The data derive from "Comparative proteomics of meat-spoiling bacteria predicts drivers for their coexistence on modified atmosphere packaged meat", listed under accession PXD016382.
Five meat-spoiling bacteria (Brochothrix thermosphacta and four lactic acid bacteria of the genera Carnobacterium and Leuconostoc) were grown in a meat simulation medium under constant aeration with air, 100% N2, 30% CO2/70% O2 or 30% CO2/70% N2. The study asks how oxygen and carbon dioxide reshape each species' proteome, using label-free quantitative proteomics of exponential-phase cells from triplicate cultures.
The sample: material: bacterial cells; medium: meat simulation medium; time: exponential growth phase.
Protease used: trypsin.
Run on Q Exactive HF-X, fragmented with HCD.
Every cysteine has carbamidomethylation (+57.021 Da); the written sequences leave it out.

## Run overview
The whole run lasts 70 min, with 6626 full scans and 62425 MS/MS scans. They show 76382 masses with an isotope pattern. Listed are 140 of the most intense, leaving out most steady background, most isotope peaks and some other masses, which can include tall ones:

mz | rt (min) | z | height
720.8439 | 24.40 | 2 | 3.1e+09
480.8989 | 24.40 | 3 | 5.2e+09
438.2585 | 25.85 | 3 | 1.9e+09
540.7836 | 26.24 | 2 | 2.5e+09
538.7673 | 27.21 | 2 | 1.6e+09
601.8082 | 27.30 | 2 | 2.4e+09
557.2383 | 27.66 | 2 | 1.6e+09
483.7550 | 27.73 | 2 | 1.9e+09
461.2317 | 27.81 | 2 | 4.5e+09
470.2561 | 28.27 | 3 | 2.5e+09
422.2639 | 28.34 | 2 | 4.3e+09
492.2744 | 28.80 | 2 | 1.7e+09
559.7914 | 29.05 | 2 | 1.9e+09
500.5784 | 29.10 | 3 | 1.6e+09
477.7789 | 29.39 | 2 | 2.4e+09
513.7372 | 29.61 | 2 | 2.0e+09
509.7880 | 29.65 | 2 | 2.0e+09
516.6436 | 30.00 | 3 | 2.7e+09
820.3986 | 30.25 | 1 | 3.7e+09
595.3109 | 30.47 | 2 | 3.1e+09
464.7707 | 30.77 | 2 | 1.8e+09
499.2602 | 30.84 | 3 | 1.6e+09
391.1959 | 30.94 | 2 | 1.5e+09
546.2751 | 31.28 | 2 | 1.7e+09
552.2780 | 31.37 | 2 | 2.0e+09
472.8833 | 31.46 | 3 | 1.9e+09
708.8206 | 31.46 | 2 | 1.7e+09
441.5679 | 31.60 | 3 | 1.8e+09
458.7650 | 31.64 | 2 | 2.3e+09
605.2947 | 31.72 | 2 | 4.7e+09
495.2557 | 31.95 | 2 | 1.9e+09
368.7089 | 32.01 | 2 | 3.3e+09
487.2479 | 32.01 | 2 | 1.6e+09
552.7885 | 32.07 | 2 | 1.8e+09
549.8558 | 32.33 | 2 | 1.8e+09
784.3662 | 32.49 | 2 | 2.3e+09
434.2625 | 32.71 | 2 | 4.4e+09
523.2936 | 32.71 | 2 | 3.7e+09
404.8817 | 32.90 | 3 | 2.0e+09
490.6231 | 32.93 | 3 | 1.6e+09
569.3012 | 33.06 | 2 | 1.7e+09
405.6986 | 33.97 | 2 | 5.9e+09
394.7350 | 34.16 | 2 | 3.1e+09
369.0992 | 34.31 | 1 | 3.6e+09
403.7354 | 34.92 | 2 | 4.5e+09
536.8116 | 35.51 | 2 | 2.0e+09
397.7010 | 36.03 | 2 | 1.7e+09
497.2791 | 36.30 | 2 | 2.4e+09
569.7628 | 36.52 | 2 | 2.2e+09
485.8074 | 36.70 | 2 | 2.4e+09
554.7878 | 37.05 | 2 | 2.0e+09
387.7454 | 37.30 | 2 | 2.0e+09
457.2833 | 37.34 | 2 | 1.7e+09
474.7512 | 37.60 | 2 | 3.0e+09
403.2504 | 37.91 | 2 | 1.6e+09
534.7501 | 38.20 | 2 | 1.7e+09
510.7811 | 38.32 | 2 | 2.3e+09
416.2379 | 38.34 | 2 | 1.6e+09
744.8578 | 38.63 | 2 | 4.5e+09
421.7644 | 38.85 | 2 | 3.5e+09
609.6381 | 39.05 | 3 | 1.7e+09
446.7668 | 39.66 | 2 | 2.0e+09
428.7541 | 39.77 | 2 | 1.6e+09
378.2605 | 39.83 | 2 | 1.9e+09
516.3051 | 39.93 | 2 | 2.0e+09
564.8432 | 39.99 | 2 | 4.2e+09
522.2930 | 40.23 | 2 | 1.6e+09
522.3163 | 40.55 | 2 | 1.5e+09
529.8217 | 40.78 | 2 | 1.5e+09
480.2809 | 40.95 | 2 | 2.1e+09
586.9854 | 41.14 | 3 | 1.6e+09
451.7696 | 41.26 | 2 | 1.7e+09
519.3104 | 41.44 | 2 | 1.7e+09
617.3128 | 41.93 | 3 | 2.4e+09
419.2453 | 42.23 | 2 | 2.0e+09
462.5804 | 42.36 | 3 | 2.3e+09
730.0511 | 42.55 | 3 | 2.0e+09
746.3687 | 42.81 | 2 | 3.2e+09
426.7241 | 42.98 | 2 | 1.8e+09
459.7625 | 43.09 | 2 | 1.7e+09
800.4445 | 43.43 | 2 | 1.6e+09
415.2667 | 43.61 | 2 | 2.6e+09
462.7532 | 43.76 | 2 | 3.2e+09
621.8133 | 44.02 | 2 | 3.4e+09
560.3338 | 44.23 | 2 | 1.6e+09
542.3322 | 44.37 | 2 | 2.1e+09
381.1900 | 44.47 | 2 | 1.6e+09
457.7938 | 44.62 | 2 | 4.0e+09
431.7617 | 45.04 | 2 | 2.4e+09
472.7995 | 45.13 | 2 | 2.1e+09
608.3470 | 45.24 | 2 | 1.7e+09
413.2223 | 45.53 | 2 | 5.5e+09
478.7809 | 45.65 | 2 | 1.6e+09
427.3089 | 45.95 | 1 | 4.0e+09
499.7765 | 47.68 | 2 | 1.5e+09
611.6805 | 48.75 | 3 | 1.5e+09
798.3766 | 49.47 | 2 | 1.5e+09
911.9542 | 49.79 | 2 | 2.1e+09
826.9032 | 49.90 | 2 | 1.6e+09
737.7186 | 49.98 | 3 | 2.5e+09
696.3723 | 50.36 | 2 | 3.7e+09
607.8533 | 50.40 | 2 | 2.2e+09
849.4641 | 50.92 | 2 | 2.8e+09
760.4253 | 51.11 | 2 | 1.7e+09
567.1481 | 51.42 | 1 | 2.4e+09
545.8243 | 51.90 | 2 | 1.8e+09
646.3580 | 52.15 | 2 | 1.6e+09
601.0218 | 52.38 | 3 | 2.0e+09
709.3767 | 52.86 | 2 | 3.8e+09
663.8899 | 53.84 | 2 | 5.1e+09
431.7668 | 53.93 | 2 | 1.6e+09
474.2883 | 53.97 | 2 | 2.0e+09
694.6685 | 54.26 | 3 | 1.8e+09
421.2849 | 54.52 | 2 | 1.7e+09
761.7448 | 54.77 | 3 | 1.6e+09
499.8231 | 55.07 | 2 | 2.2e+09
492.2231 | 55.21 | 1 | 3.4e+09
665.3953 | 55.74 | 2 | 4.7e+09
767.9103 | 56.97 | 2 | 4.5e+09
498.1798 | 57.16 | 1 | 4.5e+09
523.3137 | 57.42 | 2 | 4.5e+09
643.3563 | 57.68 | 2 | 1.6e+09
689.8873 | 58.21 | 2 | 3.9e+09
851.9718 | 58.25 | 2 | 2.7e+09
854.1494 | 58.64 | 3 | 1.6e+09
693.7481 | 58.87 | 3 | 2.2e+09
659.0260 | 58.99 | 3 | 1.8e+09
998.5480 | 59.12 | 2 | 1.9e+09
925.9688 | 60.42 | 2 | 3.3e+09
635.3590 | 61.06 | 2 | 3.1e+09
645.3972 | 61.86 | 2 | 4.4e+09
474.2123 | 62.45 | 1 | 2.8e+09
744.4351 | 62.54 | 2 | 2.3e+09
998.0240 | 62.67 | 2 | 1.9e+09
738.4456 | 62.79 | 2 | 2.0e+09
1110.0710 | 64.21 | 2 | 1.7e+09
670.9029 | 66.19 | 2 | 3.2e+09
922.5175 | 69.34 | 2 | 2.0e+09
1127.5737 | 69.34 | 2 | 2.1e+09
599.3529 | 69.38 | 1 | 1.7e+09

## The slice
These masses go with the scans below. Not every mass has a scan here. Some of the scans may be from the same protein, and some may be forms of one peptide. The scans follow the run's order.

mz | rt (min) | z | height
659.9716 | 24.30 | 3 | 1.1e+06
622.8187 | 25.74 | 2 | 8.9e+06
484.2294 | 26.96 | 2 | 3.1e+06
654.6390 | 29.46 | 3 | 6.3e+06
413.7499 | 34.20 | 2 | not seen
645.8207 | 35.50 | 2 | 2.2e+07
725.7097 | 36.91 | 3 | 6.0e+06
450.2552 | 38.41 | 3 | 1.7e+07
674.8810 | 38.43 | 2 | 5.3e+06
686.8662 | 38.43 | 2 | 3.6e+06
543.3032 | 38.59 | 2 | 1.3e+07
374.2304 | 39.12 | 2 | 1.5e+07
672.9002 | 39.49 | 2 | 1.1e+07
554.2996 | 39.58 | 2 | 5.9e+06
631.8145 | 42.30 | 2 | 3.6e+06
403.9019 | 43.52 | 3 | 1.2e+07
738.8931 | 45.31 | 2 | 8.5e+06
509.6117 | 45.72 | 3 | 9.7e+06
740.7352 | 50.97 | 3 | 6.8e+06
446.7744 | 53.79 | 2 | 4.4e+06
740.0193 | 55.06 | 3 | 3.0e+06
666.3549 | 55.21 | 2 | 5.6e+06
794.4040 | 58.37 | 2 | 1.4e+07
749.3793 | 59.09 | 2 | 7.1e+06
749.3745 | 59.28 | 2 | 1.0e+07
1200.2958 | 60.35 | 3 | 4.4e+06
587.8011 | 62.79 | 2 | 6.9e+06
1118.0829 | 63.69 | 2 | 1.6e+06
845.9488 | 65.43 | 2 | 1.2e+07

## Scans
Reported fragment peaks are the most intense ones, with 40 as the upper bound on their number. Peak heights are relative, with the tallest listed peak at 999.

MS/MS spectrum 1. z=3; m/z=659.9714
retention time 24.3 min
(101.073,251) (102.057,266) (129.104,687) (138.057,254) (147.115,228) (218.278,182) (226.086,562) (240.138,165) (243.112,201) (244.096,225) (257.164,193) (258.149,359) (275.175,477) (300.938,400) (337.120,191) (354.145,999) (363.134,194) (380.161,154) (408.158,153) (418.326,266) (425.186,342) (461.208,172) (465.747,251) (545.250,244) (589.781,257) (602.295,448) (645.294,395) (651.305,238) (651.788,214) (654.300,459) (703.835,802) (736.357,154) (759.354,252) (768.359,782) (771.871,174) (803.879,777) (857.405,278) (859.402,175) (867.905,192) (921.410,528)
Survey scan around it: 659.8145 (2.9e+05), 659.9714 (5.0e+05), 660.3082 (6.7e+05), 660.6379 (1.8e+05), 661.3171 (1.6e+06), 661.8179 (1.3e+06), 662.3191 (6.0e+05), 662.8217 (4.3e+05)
ID: ENQAEVEEKPM(ox)SEADQK
Certainty: very high
Other candidates: none
Source protein: DnaD domain protein (RAK27_15720, A0AAW9JZM0)
Matched peaks:
| m/z | ion |
|---|---|
| 354.15 | b3-H2O |
| 703.84 | y12++ |
| 768.36 | y13++ |
| 803.88 | y14++ |
| 129.10 | y1-H2O |
| 226.09 | b2-H2O |
| 921.41 | y8 |
| 275.18 | y2 |
| 654.30 | y11++ |
| 645.29 | y11-H2O++ |
| 258.15 | y2-NH3 |
| 425.19 | b4-H2O |
| 102.06 | a1 |
| 589.78 | y10++ |
| 759.35 | y13-H2O++ |
| 101.07 | imm Q |
| 147.12 | y1 |
| 244.10 | b2 |
| 243.11 | int(NQ) |
| 257.16 | y2-H2O |
| 867.91 | y15++ |
| 859.40 | y15-NH3++ |
| 461.21 | y8++ |
| 736.36 | y13-CH4SO++ |

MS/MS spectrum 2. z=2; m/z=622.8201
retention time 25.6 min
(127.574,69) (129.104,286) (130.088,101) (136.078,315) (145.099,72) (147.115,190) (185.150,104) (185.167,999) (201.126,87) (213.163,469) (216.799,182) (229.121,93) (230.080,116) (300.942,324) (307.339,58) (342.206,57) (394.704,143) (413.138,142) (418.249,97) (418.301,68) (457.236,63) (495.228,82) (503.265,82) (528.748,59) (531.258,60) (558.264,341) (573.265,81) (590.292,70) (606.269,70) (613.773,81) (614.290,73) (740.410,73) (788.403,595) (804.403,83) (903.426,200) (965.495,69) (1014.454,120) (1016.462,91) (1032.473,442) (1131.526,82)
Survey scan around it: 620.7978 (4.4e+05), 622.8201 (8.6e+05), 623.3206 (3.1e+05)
ID: IVEDPTSNQNK
Certainty: very high
Other candidates: none
Source protein: DnaD domain protein (RAK27_15720, A0AAW9JZM0)
Matched peaks:
| m/z | ion |
|---|---|
| 185.17 | a2 |
| 788.40 | y7 |
| 213.16 | b2 |
| 1032.47 | y9 |
| 129.10 | y1-H2O |
| 903.43 | y8 |
| 147.12 | y1 |
| 394.70 | y7++ |
| 1014.45 | y9-H2O |
| 130.09 | y1-NH3 |
| 229.12 | int(VE) |
| 201.13 | int(VE-CO) |
| 503.27 | y4 |
| 573.27 | y5-NH3 |
| 590.29 | y5 |
| 457.24 | b4 |
| 342.21 | b3 |

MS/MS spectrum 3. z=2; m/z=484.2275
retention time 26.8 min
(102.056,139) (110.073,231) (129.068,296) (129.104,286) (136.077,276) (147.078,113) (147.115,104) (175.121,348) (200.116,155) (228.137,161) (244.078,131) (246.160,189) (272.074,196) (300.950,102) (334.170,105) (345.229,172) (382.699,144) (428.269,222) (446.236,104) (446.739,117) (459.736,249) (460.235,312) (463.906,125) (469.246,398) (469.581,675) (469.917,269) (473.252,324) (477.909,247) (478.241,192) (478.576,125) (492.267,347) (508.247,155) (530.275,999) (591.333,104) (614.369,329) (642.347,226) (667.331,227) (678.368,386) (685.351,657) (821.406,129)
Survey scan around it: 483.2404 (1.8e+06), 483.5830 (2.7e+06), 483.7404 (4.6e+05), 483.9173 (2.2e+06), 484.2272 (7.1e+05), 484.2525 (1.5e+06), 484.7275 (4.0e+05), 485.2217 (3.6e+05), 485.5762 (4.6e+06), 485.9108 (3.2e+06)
ID: ECSVM(ox)VAR
Certainty: very high
Other candidates: none
Source protein: N5-carboxyaminoimidazole ribonucleotide synthase (purK, A0AAW9K4F7)
Matched peaks:
| m/z | ion |
|---|---|
| 678.37 | y6 |
| 175.12 | y1 |
| 492.27 | y4 |
| 614.37 | y6-CH4SO |
| 428.27 | y4-CH4SO |
| 272.07 | b2-H2O |
| 246.16 | y2 |
| 345.23 | y3 |
| 102.06 | a1 |
| 591.33 | y5 |

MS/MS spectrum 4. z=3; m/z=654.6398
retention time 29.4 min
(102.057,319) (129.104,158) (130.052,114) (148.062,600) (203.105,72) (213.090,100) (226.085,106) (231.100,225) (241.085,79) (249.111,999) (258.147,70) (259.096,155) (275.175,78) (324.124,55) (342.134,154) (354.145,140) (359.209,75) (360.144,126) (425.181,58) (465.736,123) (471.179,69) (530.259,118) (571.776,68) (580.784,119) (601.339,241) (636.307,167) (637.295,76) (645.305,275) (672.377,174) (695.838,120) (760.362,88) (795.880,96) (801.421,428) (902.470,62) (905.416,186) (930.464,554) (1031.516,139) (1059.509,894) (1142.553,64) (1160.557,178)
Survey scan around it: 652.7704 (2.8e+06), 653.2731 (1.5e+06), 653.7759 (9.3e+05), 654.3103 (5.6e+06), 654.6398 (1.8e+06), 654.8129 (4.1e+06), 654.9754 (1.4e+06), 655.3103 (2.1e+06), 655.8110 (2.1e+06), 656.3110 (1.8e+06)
Relative to scan 1, the neutral mass is about 15.99 Da lighter. The peaks in common include that scan's y2. Moved by the same mass, divided by the ion's charge: scan 1's y8 to 905.42, y12++ to 695.84, y13++ to 760.36, y14++ to 795.88.
ID: ENQAEVEEKPMSEADQK
Certainty: high
Other candidates: none
Source protein: DnaD domain protein (RAK27_15720, A0AAW9JZM0)
Matched peaks:
| m/z | ion |
|---|---|
| 102.06 | a1 |
| 905.42 | y8 |
| 129.10 | y1-H2O |
| 354.15 | b3-H2O |
| 695.84 | y12++ |
| 226.09 | b2-H2O |
| 795.88 | y14++ |
| 760.36 | y13++ |
| 275.18 | y2 |
| 637.30 | y11-H2O++ |
| 258.15 | y2-NH3 |
| 425.18 | b4-H2O |
Likely co-fragmented peptide: TTRIEAEEETE/2 at m/z 654.31, with y1 148.06, b2 203.11, y2 249.11, b3 359.21, b5 601.34, b6 672.38, b7 801.42, b8 930.46, b9 1059.51, b10 1160.56

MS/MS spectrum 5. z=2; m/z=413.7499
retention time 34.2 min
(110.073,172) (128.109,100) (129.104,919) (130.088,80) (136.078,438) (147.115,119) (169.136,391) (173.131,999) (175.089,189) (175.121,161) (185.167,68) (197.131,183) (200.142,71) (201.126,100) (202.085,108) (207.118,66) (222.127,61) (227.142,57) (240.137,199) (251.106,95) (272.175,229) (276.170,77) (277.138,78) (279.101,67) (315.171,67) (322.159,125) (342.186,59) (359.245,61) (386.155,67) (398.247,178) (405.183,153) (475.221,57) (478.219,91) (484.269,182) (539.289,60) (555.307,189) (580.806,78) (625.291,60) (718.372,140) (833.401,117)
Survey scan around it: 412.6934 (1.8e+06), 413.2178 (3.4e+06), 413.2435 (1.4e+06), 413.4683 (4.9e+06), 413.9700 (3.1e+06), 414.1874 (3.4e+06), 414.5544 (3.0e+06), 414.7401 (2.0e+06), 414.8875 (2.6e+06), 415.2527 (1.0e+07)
ID: SNLIPPGK isolated at M+1
Certainty: low
Other candidates: none
Source protein: N5-carboxyaminoimidazole ribonucleotide synthase (purK, A0AAW9K4F7), if the peptide is right
Matched peaks:
| m/z | ion |
|---|---|
| 398.25 | y4 |
| 147.12 | y1 |
| 202.09 | b2 |
| 130.09 | y1-NH3 |
| 315.17 | b3 |

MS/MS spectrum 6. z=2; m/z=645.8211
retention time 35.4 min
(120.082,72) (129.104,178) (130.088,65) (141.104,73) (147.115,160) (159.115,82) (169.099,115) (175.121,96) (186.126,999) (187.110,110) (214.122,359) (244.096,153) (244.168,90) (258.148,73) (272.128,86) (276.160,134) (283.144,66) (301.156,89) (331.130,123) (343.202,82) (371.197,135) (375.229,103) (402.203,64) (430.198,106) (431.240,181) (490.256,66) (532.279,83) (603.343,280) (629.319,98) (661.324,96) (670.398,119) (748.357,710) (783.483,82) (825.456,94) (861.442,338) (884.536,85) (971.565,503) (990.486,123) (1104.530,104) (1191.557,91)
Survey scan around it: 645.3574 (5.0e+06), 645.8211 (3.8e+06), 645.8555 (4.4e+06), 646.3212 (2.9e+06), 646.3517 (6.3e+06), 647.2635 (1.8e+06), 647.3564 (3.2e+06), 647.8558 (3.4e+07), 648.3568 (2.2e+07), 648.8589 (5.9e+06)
ID: VSNEISEEVER
Certainty: very high
Other candidates: none
Source protein: N5-carboxyaminoimidazole ribonucleotide synthase (purK, A0AAW9K4F7)
Matched peaks:
| m/z | ion |
|---|---|
| 748.36 | y6 |
| 861.44 | y7 |
| 331.13 | int(SNE) |
| 990.49 | y8 |
| 169.10 | b2-H2O |
| 187.11 | b2 |
| 430.20 | b4 |
| 1104.53 | y9 |
| 175.12 | y1 |
| 661.32 | y5 |
| 1191.56 | y10 |
| 301.16 | b3 |
| 532.28 | y4 |
| 159.12 | a2 |
| 283.14 | b3-H2O |
| 402.20 | a4 |

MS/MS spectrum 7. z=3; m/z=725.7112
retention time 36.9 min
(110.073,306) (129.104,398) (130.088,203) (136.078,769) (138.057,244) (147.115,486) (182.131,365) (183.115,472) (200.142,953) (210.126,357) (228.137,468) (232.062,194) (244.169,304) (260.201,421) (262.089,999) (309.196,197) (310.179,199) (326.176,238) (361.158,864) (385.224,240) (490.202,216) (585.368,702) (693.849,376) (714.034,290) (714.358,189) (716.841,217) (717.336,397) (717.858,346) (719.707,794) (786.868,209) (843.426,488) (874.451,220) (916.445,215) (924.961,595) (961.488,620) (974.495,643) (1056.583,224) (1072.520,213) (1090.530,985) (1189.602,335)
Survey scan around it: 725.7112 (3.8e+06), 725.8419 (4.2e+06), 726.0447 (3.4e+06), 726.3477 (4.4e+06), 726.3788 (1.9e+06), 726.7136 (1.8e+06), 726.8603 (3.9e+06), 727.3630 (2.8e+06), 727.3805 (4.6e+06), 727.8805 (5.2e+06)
ID: QVVYSNYHQTNQQPVELK
Certainty: high
Other candidates: none
Source protein: DnaD domain protein (RAK27_15720, A0AAW9JZM0)
Matched peaks:
| m/z | ion |
|---|---|
| 200.14 | a2 |
| 719.71 | p-H2O+++ |
| 136.08 | imm Y |
| 585.37 | y5 |
| 974.50 | y16++ |
| 924.96 | y15++ |
| 843.43 | y14++ |
| 147.12 | y1 |
| 228.14 | b2 |
| 260.20 | y2 |
| 129.10 | y1-H2O |
| 210.13 | b2-H2O |
| 110.07 | imm H |
| 326.18 | int(PVE) |
| 1056.58 | y9 |
| 916.45 | y15-NH3++ |
| 786.87 | b13-H2O++ |
| 130.09 | y1-NH3 |
| 310.18 | b3-NH3 |
| 309.20 | b3-H2O |
Likely co-fragmented peptide: M(ox)NVESFNLDHTK/2 at m/z 725.84, with b2 262.09, b3 361.16, y3 385.22, b4 490.20, y7 874.45, y8 961.49, y9 1090.53, y10 1189.60

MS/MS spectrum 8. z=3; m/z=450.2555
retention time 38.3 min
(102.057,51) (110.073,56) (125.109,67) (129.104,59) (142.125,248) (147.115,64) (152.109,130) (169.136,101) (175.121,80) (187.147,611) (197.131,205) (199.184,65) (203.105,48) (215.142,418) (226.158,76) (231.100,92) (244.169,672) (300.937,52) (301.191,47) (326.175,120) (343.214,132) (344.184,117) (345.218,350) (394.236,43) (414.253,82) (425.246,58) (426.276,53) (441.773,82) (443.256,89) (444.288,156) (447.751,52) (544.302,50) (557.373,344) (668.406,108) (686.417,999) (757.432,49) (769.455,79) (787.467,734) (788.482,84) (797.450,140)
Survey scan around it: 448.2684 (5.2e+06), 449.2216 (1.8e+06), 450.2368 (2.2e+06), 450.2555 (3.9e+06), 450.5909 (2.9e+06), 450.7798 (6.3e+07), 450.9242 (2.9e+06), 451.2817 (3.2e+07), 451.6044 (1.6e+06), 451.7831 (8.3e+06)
ID: NNILHETIAPAR
Certainty: high
Other candidates: none
Source protein: N5-carboxyaminoimidazole ribonucleotide synthase (purK, A0AAW9K4F7)
Matched peaks:
| m/z | ion |
|---|---|
| 343.21 | y3 |
| 414.25 | y4 |
| 175.12 | y1 |
| 110.07 | imm H |
| 447.75 | y8++ |
| 102.06 | imm E |
| 757.43 | y7 |

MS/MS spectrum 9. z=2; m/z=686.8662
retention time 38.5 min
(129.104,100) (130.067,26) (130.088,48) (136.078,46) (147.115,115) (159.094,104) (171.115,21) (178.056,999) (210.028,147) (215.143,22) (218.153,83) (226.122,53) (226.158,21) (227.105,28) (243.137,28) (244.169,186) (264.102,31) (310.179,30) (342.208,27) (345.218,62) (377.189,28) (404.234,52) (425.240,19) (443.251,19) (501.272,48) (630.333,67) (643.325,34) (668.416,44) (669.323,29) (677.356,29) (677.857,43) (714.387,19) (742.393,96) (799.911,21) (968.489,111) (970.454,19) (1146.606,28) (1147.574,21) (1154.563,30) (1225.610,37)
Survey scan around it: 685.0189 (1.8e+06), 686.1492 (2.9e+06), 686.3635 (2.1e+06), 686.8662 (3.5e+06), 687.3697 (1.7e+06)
ID: NRQETLPEWAK isolated at M+1
Certainty: moderate
Other candidates: none
Source protein: DnaD domain protein (RAK27_15720, A0AAW9JZM0), if the peptide is right
Matched peaks:
| m/z | ion |
|---|---|
| 147.12 | y1 |
| 968.49 | b8 |
| 159.09 | imm W |
| 129.10 | y1-H2O |
| 742.39 | b6 |
| 218.15 | y2 |
| 630.33 | y5 |
| 404.23 | y3 |
| 130.09 | y1-NH3 |
| 677.86 | p-H2O++ isotope |
| 1225.61 | b10 |
| 1154.56 | b9 |
| 677.36 | p-H2O++ |

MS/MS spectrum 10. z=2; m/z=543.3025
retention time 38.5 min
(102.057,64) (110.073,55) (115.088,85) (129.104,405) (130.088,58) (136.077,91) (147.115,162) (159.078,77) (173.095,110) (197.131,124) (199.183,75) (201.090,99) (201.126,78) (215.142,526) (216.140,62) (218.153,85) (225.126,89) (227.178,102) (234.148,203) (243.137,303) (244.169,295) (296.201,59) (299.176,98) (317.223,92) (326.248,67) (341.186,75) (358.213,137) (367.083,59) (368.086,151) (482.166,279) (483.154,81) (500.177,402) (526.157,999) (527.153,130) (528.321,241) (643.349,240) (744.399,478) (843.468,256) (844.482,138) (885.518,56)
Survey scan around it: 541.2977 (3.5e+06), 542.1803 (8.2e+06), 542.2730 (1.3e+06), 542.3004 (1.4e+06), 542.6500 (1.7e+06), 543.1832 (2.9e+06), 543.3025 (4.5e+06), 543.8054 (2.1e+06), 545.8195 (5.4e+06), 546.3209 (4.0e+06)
ID: AEATDQILPK
Certainty: high
Other candidates: none
Source protein: Metallophosphoesterase (RAK27_06475, A0AAW9JRR0)
Matched peaks:
| m/z | ion |
|---|---|
| 244.17 | y2 |
| 147.12 | y1 |
| 173.10 | a2 |
| 201.09 | b2 |
| 130.09 | y1-NH3 |
| 885.52 | y8 |

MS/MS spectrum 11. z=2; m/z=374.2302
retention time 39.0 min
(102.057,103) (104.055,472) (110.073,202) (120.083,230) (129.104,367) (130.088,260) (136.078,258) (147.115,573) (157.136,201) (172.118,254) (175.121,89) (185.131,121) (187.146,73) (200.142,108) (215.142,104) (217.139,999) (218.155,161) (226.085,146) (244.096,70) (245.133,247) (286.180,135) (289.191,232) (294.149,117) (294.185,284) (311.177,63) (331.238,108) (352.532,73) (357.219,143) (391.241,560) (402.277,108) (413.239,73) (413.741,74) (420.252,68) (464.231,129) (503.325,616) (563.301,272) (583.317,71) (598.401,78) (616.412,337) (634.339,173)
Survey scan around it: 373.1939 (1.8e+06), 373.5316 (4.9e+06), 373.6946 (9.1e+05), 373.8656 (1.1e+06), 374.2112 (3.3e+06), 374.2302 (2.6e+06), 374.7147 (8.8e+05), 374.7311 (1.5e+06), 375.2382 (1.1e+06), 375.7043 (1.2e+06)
ID: MLTLAAK
Certainty: very high
Other candidates: none
Source protein: N5-carboxyaminoimidazole ribonucleotide synthase (purK, A0AAW9K4F7)
Matched peaks:
| m/z | ion |
|---|---|
| 217.14 | a2 |
| 503.33 | y5 |
| 147.12 | y1 |
| 104.06 | imm M |
| 129.10 | y1-H2O |
| 616.41 | y6 |
| 130.09 | y1-NH3 |
| 245.13 | b2 |
| 289.19 | y3 |
| 157.14 | int(LA-CO) |
| 218.16 | y2 |
| 357.22 | int(TLAA) |
| 286.18 | int(TLA) |
| 185.13 | int(LA) |
| 402.28 | y4 |
| 200.14 | y2-H2O |
| 215.14 | int(LT) |
| 598.40 | y6-H2O |
| 187.15 | int(LT-CO) |

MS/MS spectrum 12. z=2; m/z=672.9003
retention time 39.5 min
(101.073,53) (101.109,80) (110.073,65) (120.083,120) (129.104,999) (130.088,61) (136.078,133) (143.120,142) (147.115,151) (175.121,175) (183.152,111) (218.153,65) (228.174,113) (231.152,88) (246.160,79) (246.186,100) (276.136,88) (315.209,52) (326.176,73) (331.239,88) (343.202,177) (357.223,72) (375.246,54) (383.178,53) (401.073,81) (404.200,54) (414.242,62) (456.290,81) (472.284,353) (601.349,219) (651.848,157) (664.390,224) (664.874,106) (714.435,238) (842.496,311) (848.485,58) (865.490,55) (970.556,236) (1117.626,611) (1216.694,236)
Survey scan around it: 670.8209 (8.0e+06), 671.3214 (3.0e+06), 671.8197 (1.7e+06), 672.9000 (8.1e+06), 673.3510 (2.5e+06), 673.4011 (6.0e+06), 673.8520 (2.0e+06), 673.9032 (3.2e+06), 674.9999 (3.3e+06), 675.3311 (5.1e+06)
ID: KNILHET(-h2o)IAPAR
Certainty: very low
Other candidates: KNILHE(-h2o)TIAPAR (very low); KNASMILAAQAVK (very low)
Source protein: a variant or close relative of N5-carboxyaminoimidazole ribonucleotide synthase (purK, A0AAW9K4F7), if the peptide is right
Matched peaks (top candidate):
| m/z | ion |
|---|---|
| 1216.69 | y11 |
| 664.39 | p-NH3++ |
| 343.20 | y3 |
| 175.12 | y1 |
| 101.11 | a1 |
| 246.16 | y2 |
| 326.18 | y3-NH3 |
| 110.07 | imm H |
| 414.24 | y4 |

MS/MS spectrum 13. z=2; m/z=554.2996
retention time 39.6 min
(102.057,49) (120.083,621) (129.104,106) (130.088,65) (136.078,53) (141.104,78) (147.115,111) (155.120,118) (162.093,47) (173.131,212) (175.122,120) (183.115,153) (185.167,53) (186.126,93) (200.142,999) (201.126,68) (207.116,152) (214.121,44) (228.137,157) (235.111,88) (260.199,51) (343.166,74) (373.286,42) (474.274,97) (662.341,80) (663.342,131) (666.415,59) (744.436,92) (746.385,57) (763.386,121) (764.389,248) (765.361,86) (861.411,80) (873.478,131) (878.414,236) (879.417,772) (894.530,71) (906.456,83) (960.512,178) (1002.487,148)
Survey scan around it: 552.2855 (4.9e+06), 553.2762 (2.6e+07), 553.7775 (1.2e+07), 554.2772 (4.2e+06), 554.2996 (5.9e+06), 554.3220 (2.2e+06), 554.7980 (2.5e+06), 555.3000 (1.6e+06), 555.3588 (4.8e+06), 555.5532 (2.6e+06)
ID: FSENQELLK
Certainty: high
Other candidates: none
Source protein: DnaD domain protein (RAK27_15720, A0AAW9JZM0)
Matched peaks:
| m/z | ion |
|---|---|
| 120.08 | imm F |
| 960.51 | y8 |
| 207.12 | a2 |
| 873.48 | y7 |
| 147.12 | y1 |
| 129.10 | y1-H2O |
| 744.44 | y6 |
| 235.11 | b2 |
| 130.09 | y1-NH3 |
| 260.20 | y2 |
| 102.06 | imm E |
| 373.29 | y3 |

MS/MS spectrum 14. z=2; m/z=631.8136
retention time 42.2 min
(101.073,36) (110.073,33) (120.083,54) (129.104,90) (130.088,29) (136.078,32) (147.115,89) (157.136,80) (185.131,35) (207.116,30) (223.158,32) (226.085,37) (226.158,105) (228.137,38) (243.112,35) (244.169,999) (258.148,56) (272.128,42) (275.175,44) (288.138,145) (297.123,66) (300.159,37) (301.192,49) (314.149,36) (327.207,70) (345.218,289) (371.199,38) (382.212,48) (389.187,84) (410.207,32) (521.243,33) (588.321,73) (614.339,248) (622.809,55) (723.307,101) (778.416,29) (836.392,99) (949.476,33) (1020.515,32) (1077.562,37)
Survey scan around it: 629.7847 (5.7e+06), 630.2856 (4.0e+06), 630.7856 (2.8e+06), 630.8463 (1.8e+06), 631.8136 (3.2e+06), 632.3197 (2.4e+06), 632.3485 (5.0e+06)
ID: QNALLSDMDQK
Certainty: very high
Other candidates: none
Source protein: DnaD domain protein (RAK27_15720, A0AAW9JZM0)
Matched peaks:
| m/z | ion |
|---|---|
| 723.31 | y6 |
| 836.39 | y7 |
| 129.10 | y1-H2O |
| 147.12 | y1 |
| 297.12 | b3-NH3 |
| 258.15 | y2-NH3 |
| 622.81 | p-H2O++ |
| 275.18 | y2 |
| 226.09 | b2-NH3 |
| 101.07 | a1 |
| 314.15 | b3 |
| 243.11 | b2 |
| 949.48 | y8 |
| 521.24 | y4 |
| 410.21 | b4-NH3 |
| 1020.52 | y9 |
| 130.09 | y1-NH3 |

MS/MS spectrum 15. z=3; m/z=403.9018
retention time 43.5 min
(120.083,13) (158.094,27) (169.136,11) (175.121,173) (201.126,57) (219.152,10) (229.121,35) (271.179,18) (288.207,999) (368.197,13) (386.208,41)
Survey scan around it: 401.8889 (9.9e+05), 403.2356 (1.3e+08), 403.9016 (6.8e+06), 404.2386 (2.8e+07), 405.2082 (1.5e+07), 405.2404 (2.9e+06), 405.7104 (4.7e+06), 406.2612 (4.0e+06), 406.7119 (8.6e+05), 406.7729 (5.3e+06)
ID: VFPVVENLHR
Certainty: low
Other candidates: none
Source protein: N5-carboxyaminoimidazole ribonucleotide synthase (purK, A0AAW9K4F7), if the peptide is right
Matched peaks:
| m/z | ion |
|---|---|
| 175.12 | y1 |
| 158.09 | y1-NH3 |
| 120.08 | imm F |
| 219.15 | a2 |

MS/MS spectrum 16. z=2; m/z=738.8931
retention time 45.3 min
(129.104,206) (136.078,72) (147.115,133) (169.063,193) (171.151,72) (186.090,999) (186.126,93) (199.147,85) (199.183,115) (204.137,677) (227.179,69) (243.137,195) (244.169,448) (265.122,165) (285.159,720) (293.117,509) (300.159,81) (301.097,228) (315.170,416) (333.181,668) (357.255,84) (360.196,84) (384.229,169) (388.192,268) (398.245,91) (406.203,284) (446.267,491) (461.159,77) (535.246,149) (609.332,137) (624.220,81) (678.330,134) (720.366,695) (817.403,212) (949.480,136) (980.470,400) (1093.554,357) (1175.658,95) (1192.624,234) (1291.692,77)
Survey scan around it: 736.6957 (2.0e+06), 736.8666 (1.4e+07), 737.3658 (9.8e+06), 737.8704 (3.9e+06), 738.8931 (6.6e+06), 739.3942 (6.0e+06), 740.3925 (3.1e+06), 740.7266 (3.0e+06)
ID: GQVVLYSEEDIPK
Certainty: very high
Other candidates: none
Source protein: N5-carboxyaminoimidazole ribonucleotide synthase (purK, A0AAW9K4F7)
Matched peaks:
| m/z | ion |
|---|---|
| 186.09 | b2 |
| 285.16 | b3 |
| 244.17 | y2 |
| 980.47 | y8 |
| 1093.55 | y9 |
| 1192.62 | y10 |
| 817.40 | y7 |
| 129.10 | y1-H2O |
| 169.06 | b2-NH3 |
| 384.23 | b4 |
| 147.12 | y1 |
| 357.26 | y3 |
| 1291.69 | y11 |
| 461.16 | int(SEED) |
| 136.08 | imm Y |

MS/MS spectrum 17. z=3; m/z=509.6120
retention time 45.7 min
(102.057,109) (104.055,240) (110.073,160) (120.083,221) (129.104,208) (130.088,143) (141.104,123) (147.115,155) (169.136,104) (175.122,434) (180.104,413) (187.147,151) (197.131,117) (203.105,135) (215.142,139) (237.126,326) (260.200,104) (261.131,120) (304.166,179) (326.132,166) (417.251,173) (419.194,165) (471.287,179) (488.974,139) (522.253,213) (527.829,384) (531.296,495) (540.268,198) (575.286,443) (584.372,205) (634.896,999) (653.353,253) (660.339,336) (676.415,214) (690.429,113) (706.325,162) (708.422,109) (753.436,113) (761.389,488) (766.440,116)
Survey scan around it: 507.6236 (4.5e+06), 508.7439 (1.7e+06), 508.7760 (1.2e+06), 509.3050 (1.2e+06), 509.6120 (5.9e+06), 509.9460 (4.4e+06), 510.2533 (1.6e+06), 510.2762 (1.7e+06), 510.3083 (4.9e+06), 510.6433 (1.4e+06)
ID: MGHITILTENIER
Certainty: very high
Other candidates: none
Source protein: N5-carboxyaminoimidazole ribonucleotide synthase (purK, A0AAW9K4F7)
Matched peaks:
| m/z | ion |
|---|---|
| 531.30 | y4 |
| 761.39 | y6 |
| 175.12 | y1 |
| 660.34 | y5 |
| 653.35 | b6 |
| 104.06 | imm M |
| 522.25 | b5-H2O |
| 540.27 | b5 |
| 304.17 | y2 |
| 417.25 | y3 |
| 326.13 | b3 |
| 110.07 | imm H |
| 766.44 | b7 |
| 102.06 | imm E |

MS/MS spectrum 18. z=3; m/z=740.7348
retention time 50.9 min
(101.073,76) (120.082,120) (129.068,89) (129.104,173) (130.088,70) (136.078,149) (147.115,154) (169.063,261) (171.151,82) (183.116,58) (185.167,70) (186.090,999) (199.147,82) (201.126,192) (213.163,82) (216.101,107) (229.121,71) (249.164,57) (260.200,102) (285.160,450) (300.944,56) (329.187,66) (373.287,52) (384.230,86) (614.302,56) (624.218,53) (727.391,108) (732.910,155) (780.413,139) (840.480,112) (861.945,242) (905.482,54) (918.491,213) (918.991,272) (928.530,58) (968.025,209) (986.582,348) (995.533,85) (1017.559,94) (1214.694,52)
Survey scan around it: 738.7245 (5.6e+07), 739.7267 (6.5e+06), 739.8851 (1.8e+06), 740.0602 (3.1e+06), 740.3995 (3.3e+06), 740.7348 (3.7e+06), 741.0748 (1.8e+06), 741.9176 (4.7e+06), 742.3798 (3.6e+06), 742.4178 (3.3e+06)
ID: GQVVLYSEEDIPKCEVLLK isolated at M+1
Certainty: very high
Other candidates: none
Source protein: N5-carboxyaminoimidazole ribonucleotide synthase (purK, A0AAW9K4F7)
Matched peaks:
| m/z | ion |
|---|---|
| 186.09 | b2 |
| 285.16 | b3 |
| 986.58 | y8 |
| 918.99 | y15++ isotope |
| 169.06 | b2-NH3 |
| 861.95 | y14++ |
| 918.49 | y15++ |
| 968.03 | y16++ |
| 201.13 | int(DI-CO) |
| 129.10 | y1-H2O |
| 147.12 | y1 |
| 136.08 | imm Y |
| 780.41 | y13++ |
| 727.39 | int(PKCEVL) |
| 260.20 | y2 |
| 1017.56 | y17++ |
| 384.23 | b4 |
| 199.15 | int(VV) |
| 213.16 | int(VL) |
| 171.15 | int(VV-CO) |
| 101.07 | imm Q |
| 229.12 | int(DI) |
| 130.09 | y1-NH3 |
| 185.17 | int(VL-CO) |
| 614.30 | int(PKCEV) |
| 373.29 | y3 |
| 1214.69 | y10 |

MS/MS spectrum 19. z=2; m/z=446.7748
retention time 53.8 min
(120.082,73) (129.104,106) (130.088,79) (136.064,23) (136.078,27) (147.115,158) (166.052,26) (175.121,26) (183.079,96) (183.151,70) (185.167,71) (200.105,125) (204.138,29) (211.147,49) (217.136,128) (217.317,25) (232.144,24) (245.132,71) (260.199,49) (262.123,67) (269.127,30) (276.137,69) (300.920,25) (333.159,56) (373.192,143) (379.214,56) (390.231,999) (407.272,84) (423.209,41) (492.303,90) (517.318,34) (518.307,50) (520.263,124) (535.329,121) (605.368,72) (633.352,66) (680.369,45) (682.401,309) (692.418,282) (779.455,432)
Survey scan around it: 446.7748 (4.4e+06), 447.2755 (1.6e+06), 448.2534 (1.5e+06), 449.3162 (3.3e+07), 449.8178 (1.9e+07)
ID: IPFQFLK
Certainty: very high
Other candidates: none
Source protein: Metallophosphoesterase (RAK27_06475, A0AAW9JRR0)
Matched peaks:
| m/z | ion |
|---|---|
| 390.23 | y6++ |
| 779.46 | y6 |
| 682.40 | y5 |
| 147.12 | y1 |
| 373.19 | int(PFQ) |
| 217.14 | int(PF-CO) |
| 520.26 | int(PFQF) |
| 535.33 | y4 |
| 129.10 | y1-H2O |
| 407.27 | y3 |
| 130.09 | y1-NH3 |
| 120.08 | imm F |
| 245.13 | int(PF) |
| 183.15 | a2 |
| 276.14 | int(FQ) |
| 633.35 | b5 |
| 518.31 | y4-NH3 |
| 211.15 | b2 |
| 260.20 | y2 |
| 423.21 | int(FQF) |
| 517.32 | y4-H2O |

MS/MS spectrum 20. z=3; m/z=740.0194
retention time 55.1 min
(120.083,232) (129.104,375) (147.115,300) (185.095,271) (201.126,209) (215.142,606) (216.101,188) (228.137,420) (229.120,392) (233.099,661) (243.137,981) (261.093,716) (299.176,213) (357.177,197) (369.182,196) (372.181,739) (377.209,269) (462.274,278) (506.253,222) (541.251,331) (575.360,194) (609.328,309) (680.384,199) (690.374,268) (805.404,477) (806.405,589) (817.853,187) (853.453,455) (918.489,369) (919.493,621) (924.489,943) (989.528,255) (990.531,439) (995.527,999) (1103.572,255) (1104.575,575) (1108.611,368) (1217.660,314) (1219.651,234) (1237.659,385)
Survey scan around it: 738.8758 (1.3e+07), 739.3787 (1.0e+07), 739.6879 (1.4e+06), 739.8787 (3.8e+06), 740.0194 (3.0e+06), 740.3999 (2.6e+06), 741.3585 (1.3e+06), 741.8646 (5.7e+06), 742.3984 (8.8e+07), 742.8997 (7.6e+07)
ID: unassigned

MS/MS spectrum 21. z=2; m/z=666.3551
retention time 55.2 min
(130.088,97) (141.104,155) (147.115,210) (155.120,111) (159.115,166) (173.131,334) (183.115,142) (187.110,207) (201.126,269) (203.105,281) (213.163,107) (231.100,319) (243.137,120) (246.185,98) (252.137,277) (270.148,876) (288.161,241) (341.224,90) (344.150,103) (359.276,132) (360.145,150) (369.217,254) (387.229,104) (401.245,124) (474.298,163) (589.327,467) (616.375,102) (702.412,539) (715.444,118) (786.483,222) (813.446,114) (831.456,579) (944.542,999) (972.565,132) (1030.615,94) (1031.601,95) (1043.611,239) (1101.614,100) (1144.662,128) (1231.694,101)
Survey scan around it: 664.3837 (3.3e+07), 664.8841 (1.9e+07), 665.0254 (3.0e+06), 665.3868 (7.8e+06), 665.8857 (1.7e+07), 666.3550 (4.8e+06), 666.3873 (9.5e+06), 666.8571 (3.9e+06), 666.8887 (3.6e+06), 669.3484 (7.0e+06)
ID: TEEWAVENLIK
Certainty: very high
Other candidates: none
Source protein: DnaD domain protein (RAK27_15720, A0AAW9JZM0)
Matched peaks:
| m/z | ion |
|---|---|
| 231.10 | b2 |
| 203.11 | a2 |
| 786.48 | y7 |
| 147.12 | y1 |
| 360.15 | b3 |
| 972.57 | y8 |
| 715.44 | y6 |
| 616.38 | y5 |
| 1101.61 | y9 |
| 130.09 | y1-NH3 |

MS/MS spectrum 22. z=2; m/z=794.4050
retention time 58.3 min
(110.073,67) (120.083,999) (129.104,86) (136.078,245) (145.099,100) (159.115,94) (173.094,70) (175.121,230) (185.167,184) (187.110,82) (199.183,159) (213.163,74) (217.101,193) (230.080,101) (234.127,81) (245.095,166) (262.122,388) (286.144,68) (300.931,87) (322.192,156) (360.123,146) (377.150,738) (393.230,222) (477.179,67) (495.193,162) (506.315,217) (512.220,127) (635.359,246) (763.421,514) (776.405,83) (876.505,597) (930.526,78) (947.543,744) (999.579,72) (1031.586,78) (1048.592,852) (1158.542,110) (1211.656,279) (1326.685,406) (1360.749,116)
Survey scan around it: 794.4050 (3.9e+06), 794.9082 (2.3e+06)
ID: FNDYTALQELAFR
Certainty: very high
Other candidates: none
Source protein: N5-carboxyaminoimidazole ribonucleotide synthase (purK, A0AAW9K4F7)
Matched peaks:
| m/z | ion |
|---|---|
| 120.08 | imm F |
| 1048.59 | y9 |
| 947.54 | y8 |
| 377.15 | b3 |
| 876.51 | y7 |
| 763.42 | y6 |
| 1326.69 | y11 |
| 262.12 | b2 |
| 1211.66 | y10 |
| 635.36 | y5 |
| 136.08 | imm Y |
| 175.12 | y1 |
| 393.23 | y3 |
| 506.32 | y4 |
| 245.10 | b2-NH3 |
| 322.19 | y2 |
| 360.12 | b3-NH3 |
| 230.08 | int(ND) |
| 145.10 | int(TA-CO) |
| 234.13 | a2 |
| 173.09 | int(TA) |

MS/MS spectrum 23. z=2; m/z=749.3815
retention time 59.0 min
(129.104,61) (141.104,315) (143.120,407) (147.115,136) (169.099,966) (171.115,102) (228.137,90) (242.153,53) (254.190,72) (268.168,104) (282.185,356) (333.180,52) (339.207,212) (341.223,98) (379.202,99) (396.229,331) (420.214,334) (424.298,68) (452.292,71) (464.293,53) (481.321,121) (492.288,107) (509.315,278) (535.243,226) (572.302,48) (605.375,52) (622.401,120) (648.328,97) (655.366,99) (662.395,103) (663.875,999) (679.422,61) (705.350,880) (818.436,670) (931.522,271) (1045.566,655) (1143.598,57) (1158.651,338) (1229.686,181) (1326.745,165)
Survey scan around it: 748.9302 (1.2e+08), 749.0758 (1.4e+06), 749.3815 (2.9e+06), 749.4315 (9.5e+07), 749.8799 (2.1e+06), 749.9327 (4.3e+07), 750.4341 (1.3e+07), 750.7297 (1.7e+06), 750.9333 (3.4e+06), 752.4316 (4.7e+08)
ID: EMGYFVGILDPEK
Certainty: low
Other candidates: none
Source protein: N5-carboxyaminoimidazole ribonucleotide synthase (purK, A0AAW9K4F7), if the peptide is right
Matched peaks:
| m/z | ion |
|---|---|
| 147.12 | y1 |

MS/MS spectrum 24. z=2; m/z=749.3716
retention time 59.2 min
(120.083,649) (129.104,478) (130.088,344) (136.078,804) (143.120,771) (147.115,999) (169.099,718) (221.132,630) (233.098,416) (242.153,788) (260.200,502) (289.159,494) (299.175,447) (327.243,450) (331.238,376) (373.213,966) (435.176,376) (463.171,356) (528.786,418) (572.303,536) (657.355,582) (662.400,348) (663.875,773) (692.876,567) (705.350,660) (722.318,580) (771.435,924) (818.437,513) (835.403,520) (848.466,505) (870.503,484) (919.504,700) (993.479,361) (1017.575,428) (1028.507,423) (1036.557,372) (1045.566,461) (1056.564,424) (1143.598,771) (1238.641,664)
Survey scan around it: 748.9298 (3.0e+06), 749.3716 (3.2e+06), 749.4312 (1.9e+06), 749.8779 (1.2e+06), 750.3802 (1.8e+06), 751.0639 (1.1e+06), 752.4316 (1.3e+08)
ID: EMGYFVGILDPEK
Certainty: high
Other candidates: none
Source protein: N5-carboxyaminoimidazole ribonucleotide synthase (purK, A0AAW9K4F7)
Matched peaks:
| m/z | ion |
|---|---|
| 147.12 | y1 |
| 373.21 | y3 |
| 771.44 | y7 |
| 136.08 | imm Y |
| 120.08 | imm F |
| 870.50 | y8 |
| 129.10 | y1-H2O |
| 1017.58 | y9 |
| 233.10 | a2 |
| 463.17 | b4-H2O |
| 130.09 | y1-NH3 |

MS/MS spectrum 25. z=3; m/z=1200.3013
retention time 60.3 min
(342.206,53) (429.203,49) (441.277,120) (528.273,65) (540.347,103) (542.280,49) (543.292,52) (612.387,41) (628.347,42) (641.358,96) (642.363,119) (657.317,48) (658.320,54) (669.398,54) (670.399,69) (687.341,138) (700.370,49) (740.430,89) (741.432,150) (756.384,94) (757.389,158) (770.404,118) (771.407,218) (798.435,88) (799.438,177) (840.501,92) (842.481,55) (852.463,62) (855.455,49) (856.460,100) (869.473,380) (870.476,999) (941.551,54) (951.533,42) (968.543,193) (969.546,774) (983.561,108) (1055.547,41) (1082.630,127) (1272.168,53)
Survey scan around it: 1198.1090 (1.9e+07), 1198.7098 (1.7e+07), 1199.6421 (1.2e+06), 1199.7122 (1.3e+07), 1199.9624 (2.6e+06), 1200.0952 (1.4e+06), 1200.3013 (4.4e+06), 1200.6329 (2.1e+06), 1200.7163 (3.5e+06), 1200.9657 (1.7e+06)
ID: no peptide assigned

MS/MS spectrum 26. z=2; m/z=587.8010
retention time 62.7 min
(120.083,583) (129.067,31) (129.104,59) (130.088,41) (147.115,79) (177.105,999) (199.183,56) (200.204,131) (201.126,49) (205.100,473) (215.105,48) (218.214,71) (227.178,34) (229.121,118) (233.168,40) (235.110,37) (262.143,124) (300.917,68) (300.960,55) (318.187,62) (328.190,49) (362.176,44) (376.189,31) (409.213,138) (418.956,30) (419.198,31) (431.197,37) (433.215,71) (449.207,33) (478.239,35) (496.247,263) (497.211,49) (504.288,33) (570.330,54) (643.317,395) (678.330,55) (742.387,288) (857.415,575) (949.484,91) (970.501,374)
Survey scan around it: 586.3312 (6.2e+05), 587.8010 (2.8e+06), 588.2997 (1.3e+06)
ID: GFLDVFSFDK
Certainty: very high
Other candidates: none
Source protein: DnaD domain protein (RAK27_15720, A0AAW9JZM0)
Matched peaks:
| m/z | ion |
|---|---|
| 177.11 | a2 |
| 120.08 | imm F |
| 857.42 | y7 |
| 205.10 | b2 |
| 643.32 | y5 |
| 970.50 | y8 |
| 742.39 | y6 |
| 496.25 | y4 |
| 409.21 | y3 |
| 262.14 | y2 |
| 229.12 | int(LD) |
| 147.12 | y1 |
| 433.22 | b4 |
| 318.19 | b3 |
| 129.10 | y1-H2O |
| 201.13 | int(LD-CO) |
| 328.19 | int(LDV) |
| 497.21 | int(FSFD) |
| 215.11 | int(DV) |
| 362.18 | int(DVF) |
| 130.09 | y1-NH3 |
| 235.11 | int(FS) |
| 478.24 | y4-H2O |
| 449.21 | int(DVFS) |
| 376.19 | int(FLD) |

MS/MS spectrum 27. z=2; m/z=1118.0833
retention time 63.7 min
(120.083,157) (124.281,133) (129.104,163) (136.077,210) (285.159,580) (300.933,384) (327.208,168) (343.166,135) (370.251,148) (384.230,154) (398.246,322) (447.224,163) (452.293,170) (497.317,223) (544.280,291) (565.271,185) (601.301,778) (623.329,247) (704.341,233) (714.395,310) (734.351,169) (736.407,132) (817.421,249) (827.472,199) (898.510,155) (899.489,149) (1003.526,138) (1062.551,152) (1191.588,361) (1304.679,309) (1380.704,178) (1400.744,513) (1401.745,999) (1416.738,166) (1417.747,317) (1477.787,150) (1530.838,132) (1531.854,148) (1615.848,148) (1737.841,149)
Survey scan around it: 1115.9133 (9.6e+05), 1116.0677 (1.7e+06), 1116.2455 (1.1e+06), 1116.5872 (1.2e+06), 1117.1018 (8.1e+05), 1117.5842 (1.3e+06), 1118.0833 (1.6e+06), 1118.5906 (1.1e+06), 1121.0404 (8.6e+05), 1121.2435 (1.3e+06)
ID: IGGEEFALLIENESLEETLK isolated at M+1
Certainty: high
Other candidates: none
Source protein: GGDEF domain-containing protein (RAK27_02335, A0AAW9JQA2)
Matched peaks:
| m/z | ion |
|---|---|
| 1401.75 | y12-NH3 isotope |
| 1400.74 | y12-NH3 |
| 1191.59 | y10 |
| 1417.75 | y12 |
| 1304.68 | y11 |
| 817.42 | b8 |
| 704.34 | b7 |
| 129.10 | y1-H2O |
| 120.08 | imm F |
| 1062.55 | y9 |
| 1531.85 | y13 isotope |
| 1615.85 | b15 |
| 1530.84 | y13 |

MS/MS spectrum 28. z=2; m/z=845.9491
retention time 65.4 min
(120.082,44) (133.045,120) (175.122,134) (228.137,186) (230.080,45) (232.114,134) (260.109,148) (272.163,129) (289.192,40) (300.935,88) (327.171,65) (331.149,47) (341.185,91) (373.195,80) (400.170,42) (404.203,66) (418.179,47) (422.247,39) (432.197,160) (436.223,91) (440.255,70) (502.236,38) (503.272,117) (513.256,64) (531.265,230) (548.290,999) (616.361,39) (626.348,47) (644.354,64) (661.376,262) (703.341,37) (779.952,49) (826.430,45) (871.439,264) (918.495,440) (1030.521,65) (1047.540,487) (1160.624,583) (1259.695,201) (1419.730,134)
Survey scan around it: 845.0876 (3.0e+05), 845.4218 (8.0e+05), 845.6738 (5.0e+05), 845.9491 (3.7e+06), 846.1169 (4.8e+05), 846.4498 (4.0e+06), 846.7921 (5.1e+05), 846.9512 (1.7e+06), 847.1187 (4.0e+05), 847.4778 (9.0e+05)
ID: TGICVLEAWIPFER
Certainty: very high
Other candidates: none
Source protein: N5-carboxyaminoimidazole ribonucleotide synthase (purK, A0AAW9K4F7)
Matched peaks:
| m/z | ion |
|---|---|
| 548.29 | y4 |
| 1160.62 | y9 |
| 1047.54 | y8 |
| 918.50 | y7 |
| 661.38 | y5 |
| 531.27 | b5 |
| 1259.70 | y10 |
| 432.20 | b4 |
| 260.11 | int(CV) |
| 175.12 | y1 |
| 232.11 | int(CV-CO) |
| 1419.73 | y11 |
| 272.16 | b3 |
| 133.05 | imm C(cam) |
| 503.27 | a5 |
| 373.20 | int(ICV) |
| 404.20 | a4 |
| 1030.52 | b9 |
| 644.35 | b6 |
| 513.26 | b5-H2O |
| 331.15 | int(GIC) |
| 826.43 | b8-H2O |
| 120.08 | imm F |
| 616.36 | a6 |
| 502.24 | int(CVLE) |

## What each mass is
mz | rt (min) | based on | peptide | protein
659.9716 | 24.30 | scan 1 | ENQAEVEEKPM(ox)SEADQK | DnaD domain protein (A0AAW9JZM0)
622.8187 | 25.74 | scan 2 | IVEDPTSNQNK | DnaD domain protein (A0AAW9JZM0)
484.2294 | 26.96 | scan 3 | ECSVM(ox)VAR | purK
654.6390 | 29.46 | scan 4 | ENQAEVEEKPMSEADQK | DnaD domain protein (A0AAW9JZM0)
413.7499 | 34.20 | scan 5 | SNLIPPGK isolated at M+1 (only a guess) | purK, if the peptide is right
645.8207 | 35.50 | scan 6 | VSNEISEEVER | purK
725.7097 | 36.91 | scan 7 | QVVYSNYHQTNQQPVELK | DnaD domain protein (A0AAW9JZM0)
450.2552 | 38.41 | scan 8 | NNILHETIAPAR | purK
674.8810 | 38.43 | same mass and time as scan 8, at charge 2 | NNILHETIAPAR | purK
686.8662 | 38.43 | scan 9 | NRQETLPEWAK isolated at M+1 (uncertain) | DnaD domain protein (A0AAW9JZM0), if the peptide is right
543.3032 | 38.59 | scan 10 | AEATDQILPK | Metallophosphoesterase (A0AAW9JRR0)
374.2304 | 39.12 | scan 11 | MLTLAAK | purK
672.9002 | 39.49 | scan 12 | KNILHET(-h2o)IAPAR (only a guess) | a variant or close relative of purK, if the peptide is right
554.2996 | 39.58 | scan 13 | FSENQELLK | DnaD domain protein (A0AAW9JZM0)
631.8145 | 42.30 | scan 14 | QNALLSDMDQK | DnaD domain protein (A0AAW9JZM0)
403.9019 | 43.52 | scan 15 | VFPVVENLHR (uncertain) | purK, if the peptide is right
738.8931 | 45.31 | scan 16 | GQVVLYSEEDIPK | purK
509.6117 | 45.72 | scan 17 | MGHITILTENIER | purK
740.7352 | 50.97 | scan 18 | GQVVLYSEEDIPKCEVLLK isolated at M+1 | purK
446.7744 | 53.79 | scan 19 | IPFQFLK | Metallophosphoesterase (A0AAW9JRR0)
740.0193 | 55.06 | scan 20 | not assigned | -
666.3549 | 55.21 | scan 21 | TEEWAVENLIK | DnaD domain protein (A0AAW9JZM0)
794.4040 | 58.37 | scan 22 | FNDYTALQELAFR | purK
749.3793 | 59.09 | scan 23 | EMGYFVGILDPEK (uncertain) | purK, if the peptide is right
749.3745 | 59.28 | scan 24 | EMGYFVGILDPEK | purK
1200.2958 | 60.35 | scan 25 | not assigned | -
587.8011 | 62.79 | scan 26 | GFLDVFSFDK | DnaD domain protein (A0AAW9JZM0)
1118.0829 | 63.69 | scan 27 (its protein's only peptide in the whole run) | IGGEEFALLIENESLEETLK isolated at M+1 | GGDEF domain-containing protein (A0AAW9JQA2) (rests on one peptide)
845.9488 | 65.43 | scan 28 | TGICVLEAWIPFER | purK

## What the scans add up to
- Scans 1, 2, 4, 7, 13, 14, 21 and 26: 7 peptides of DnaD domain protein (RAK27_15720, A0AAW9JZM0). These scans cover residues 18-28, 159-168, 171-179, 264-281, 284-294, 341-351 and 452-468 of its 486 residues. Scan 9 may belong here too.
- Scans 3, 6, 8, 11, 16, 17, 18, 22, 24 and 28: 10 peptides of N5-carboxyaminoimidazole ribonucleotide synthase (purK, A0AAW9K4F7). These scans cover residues 22-41, 57-69, 157-197, 215-237 and 349-361 of its 373 residues. Scans 5, 12, 15 and 23 may belong here too.
- Scans 10 and 19: 2 peptides of Metallophosphoesterase (RAK27_06475, A0AAW9JRR0). These scans cover residues 159-168 and 458-464 of its 464 residues.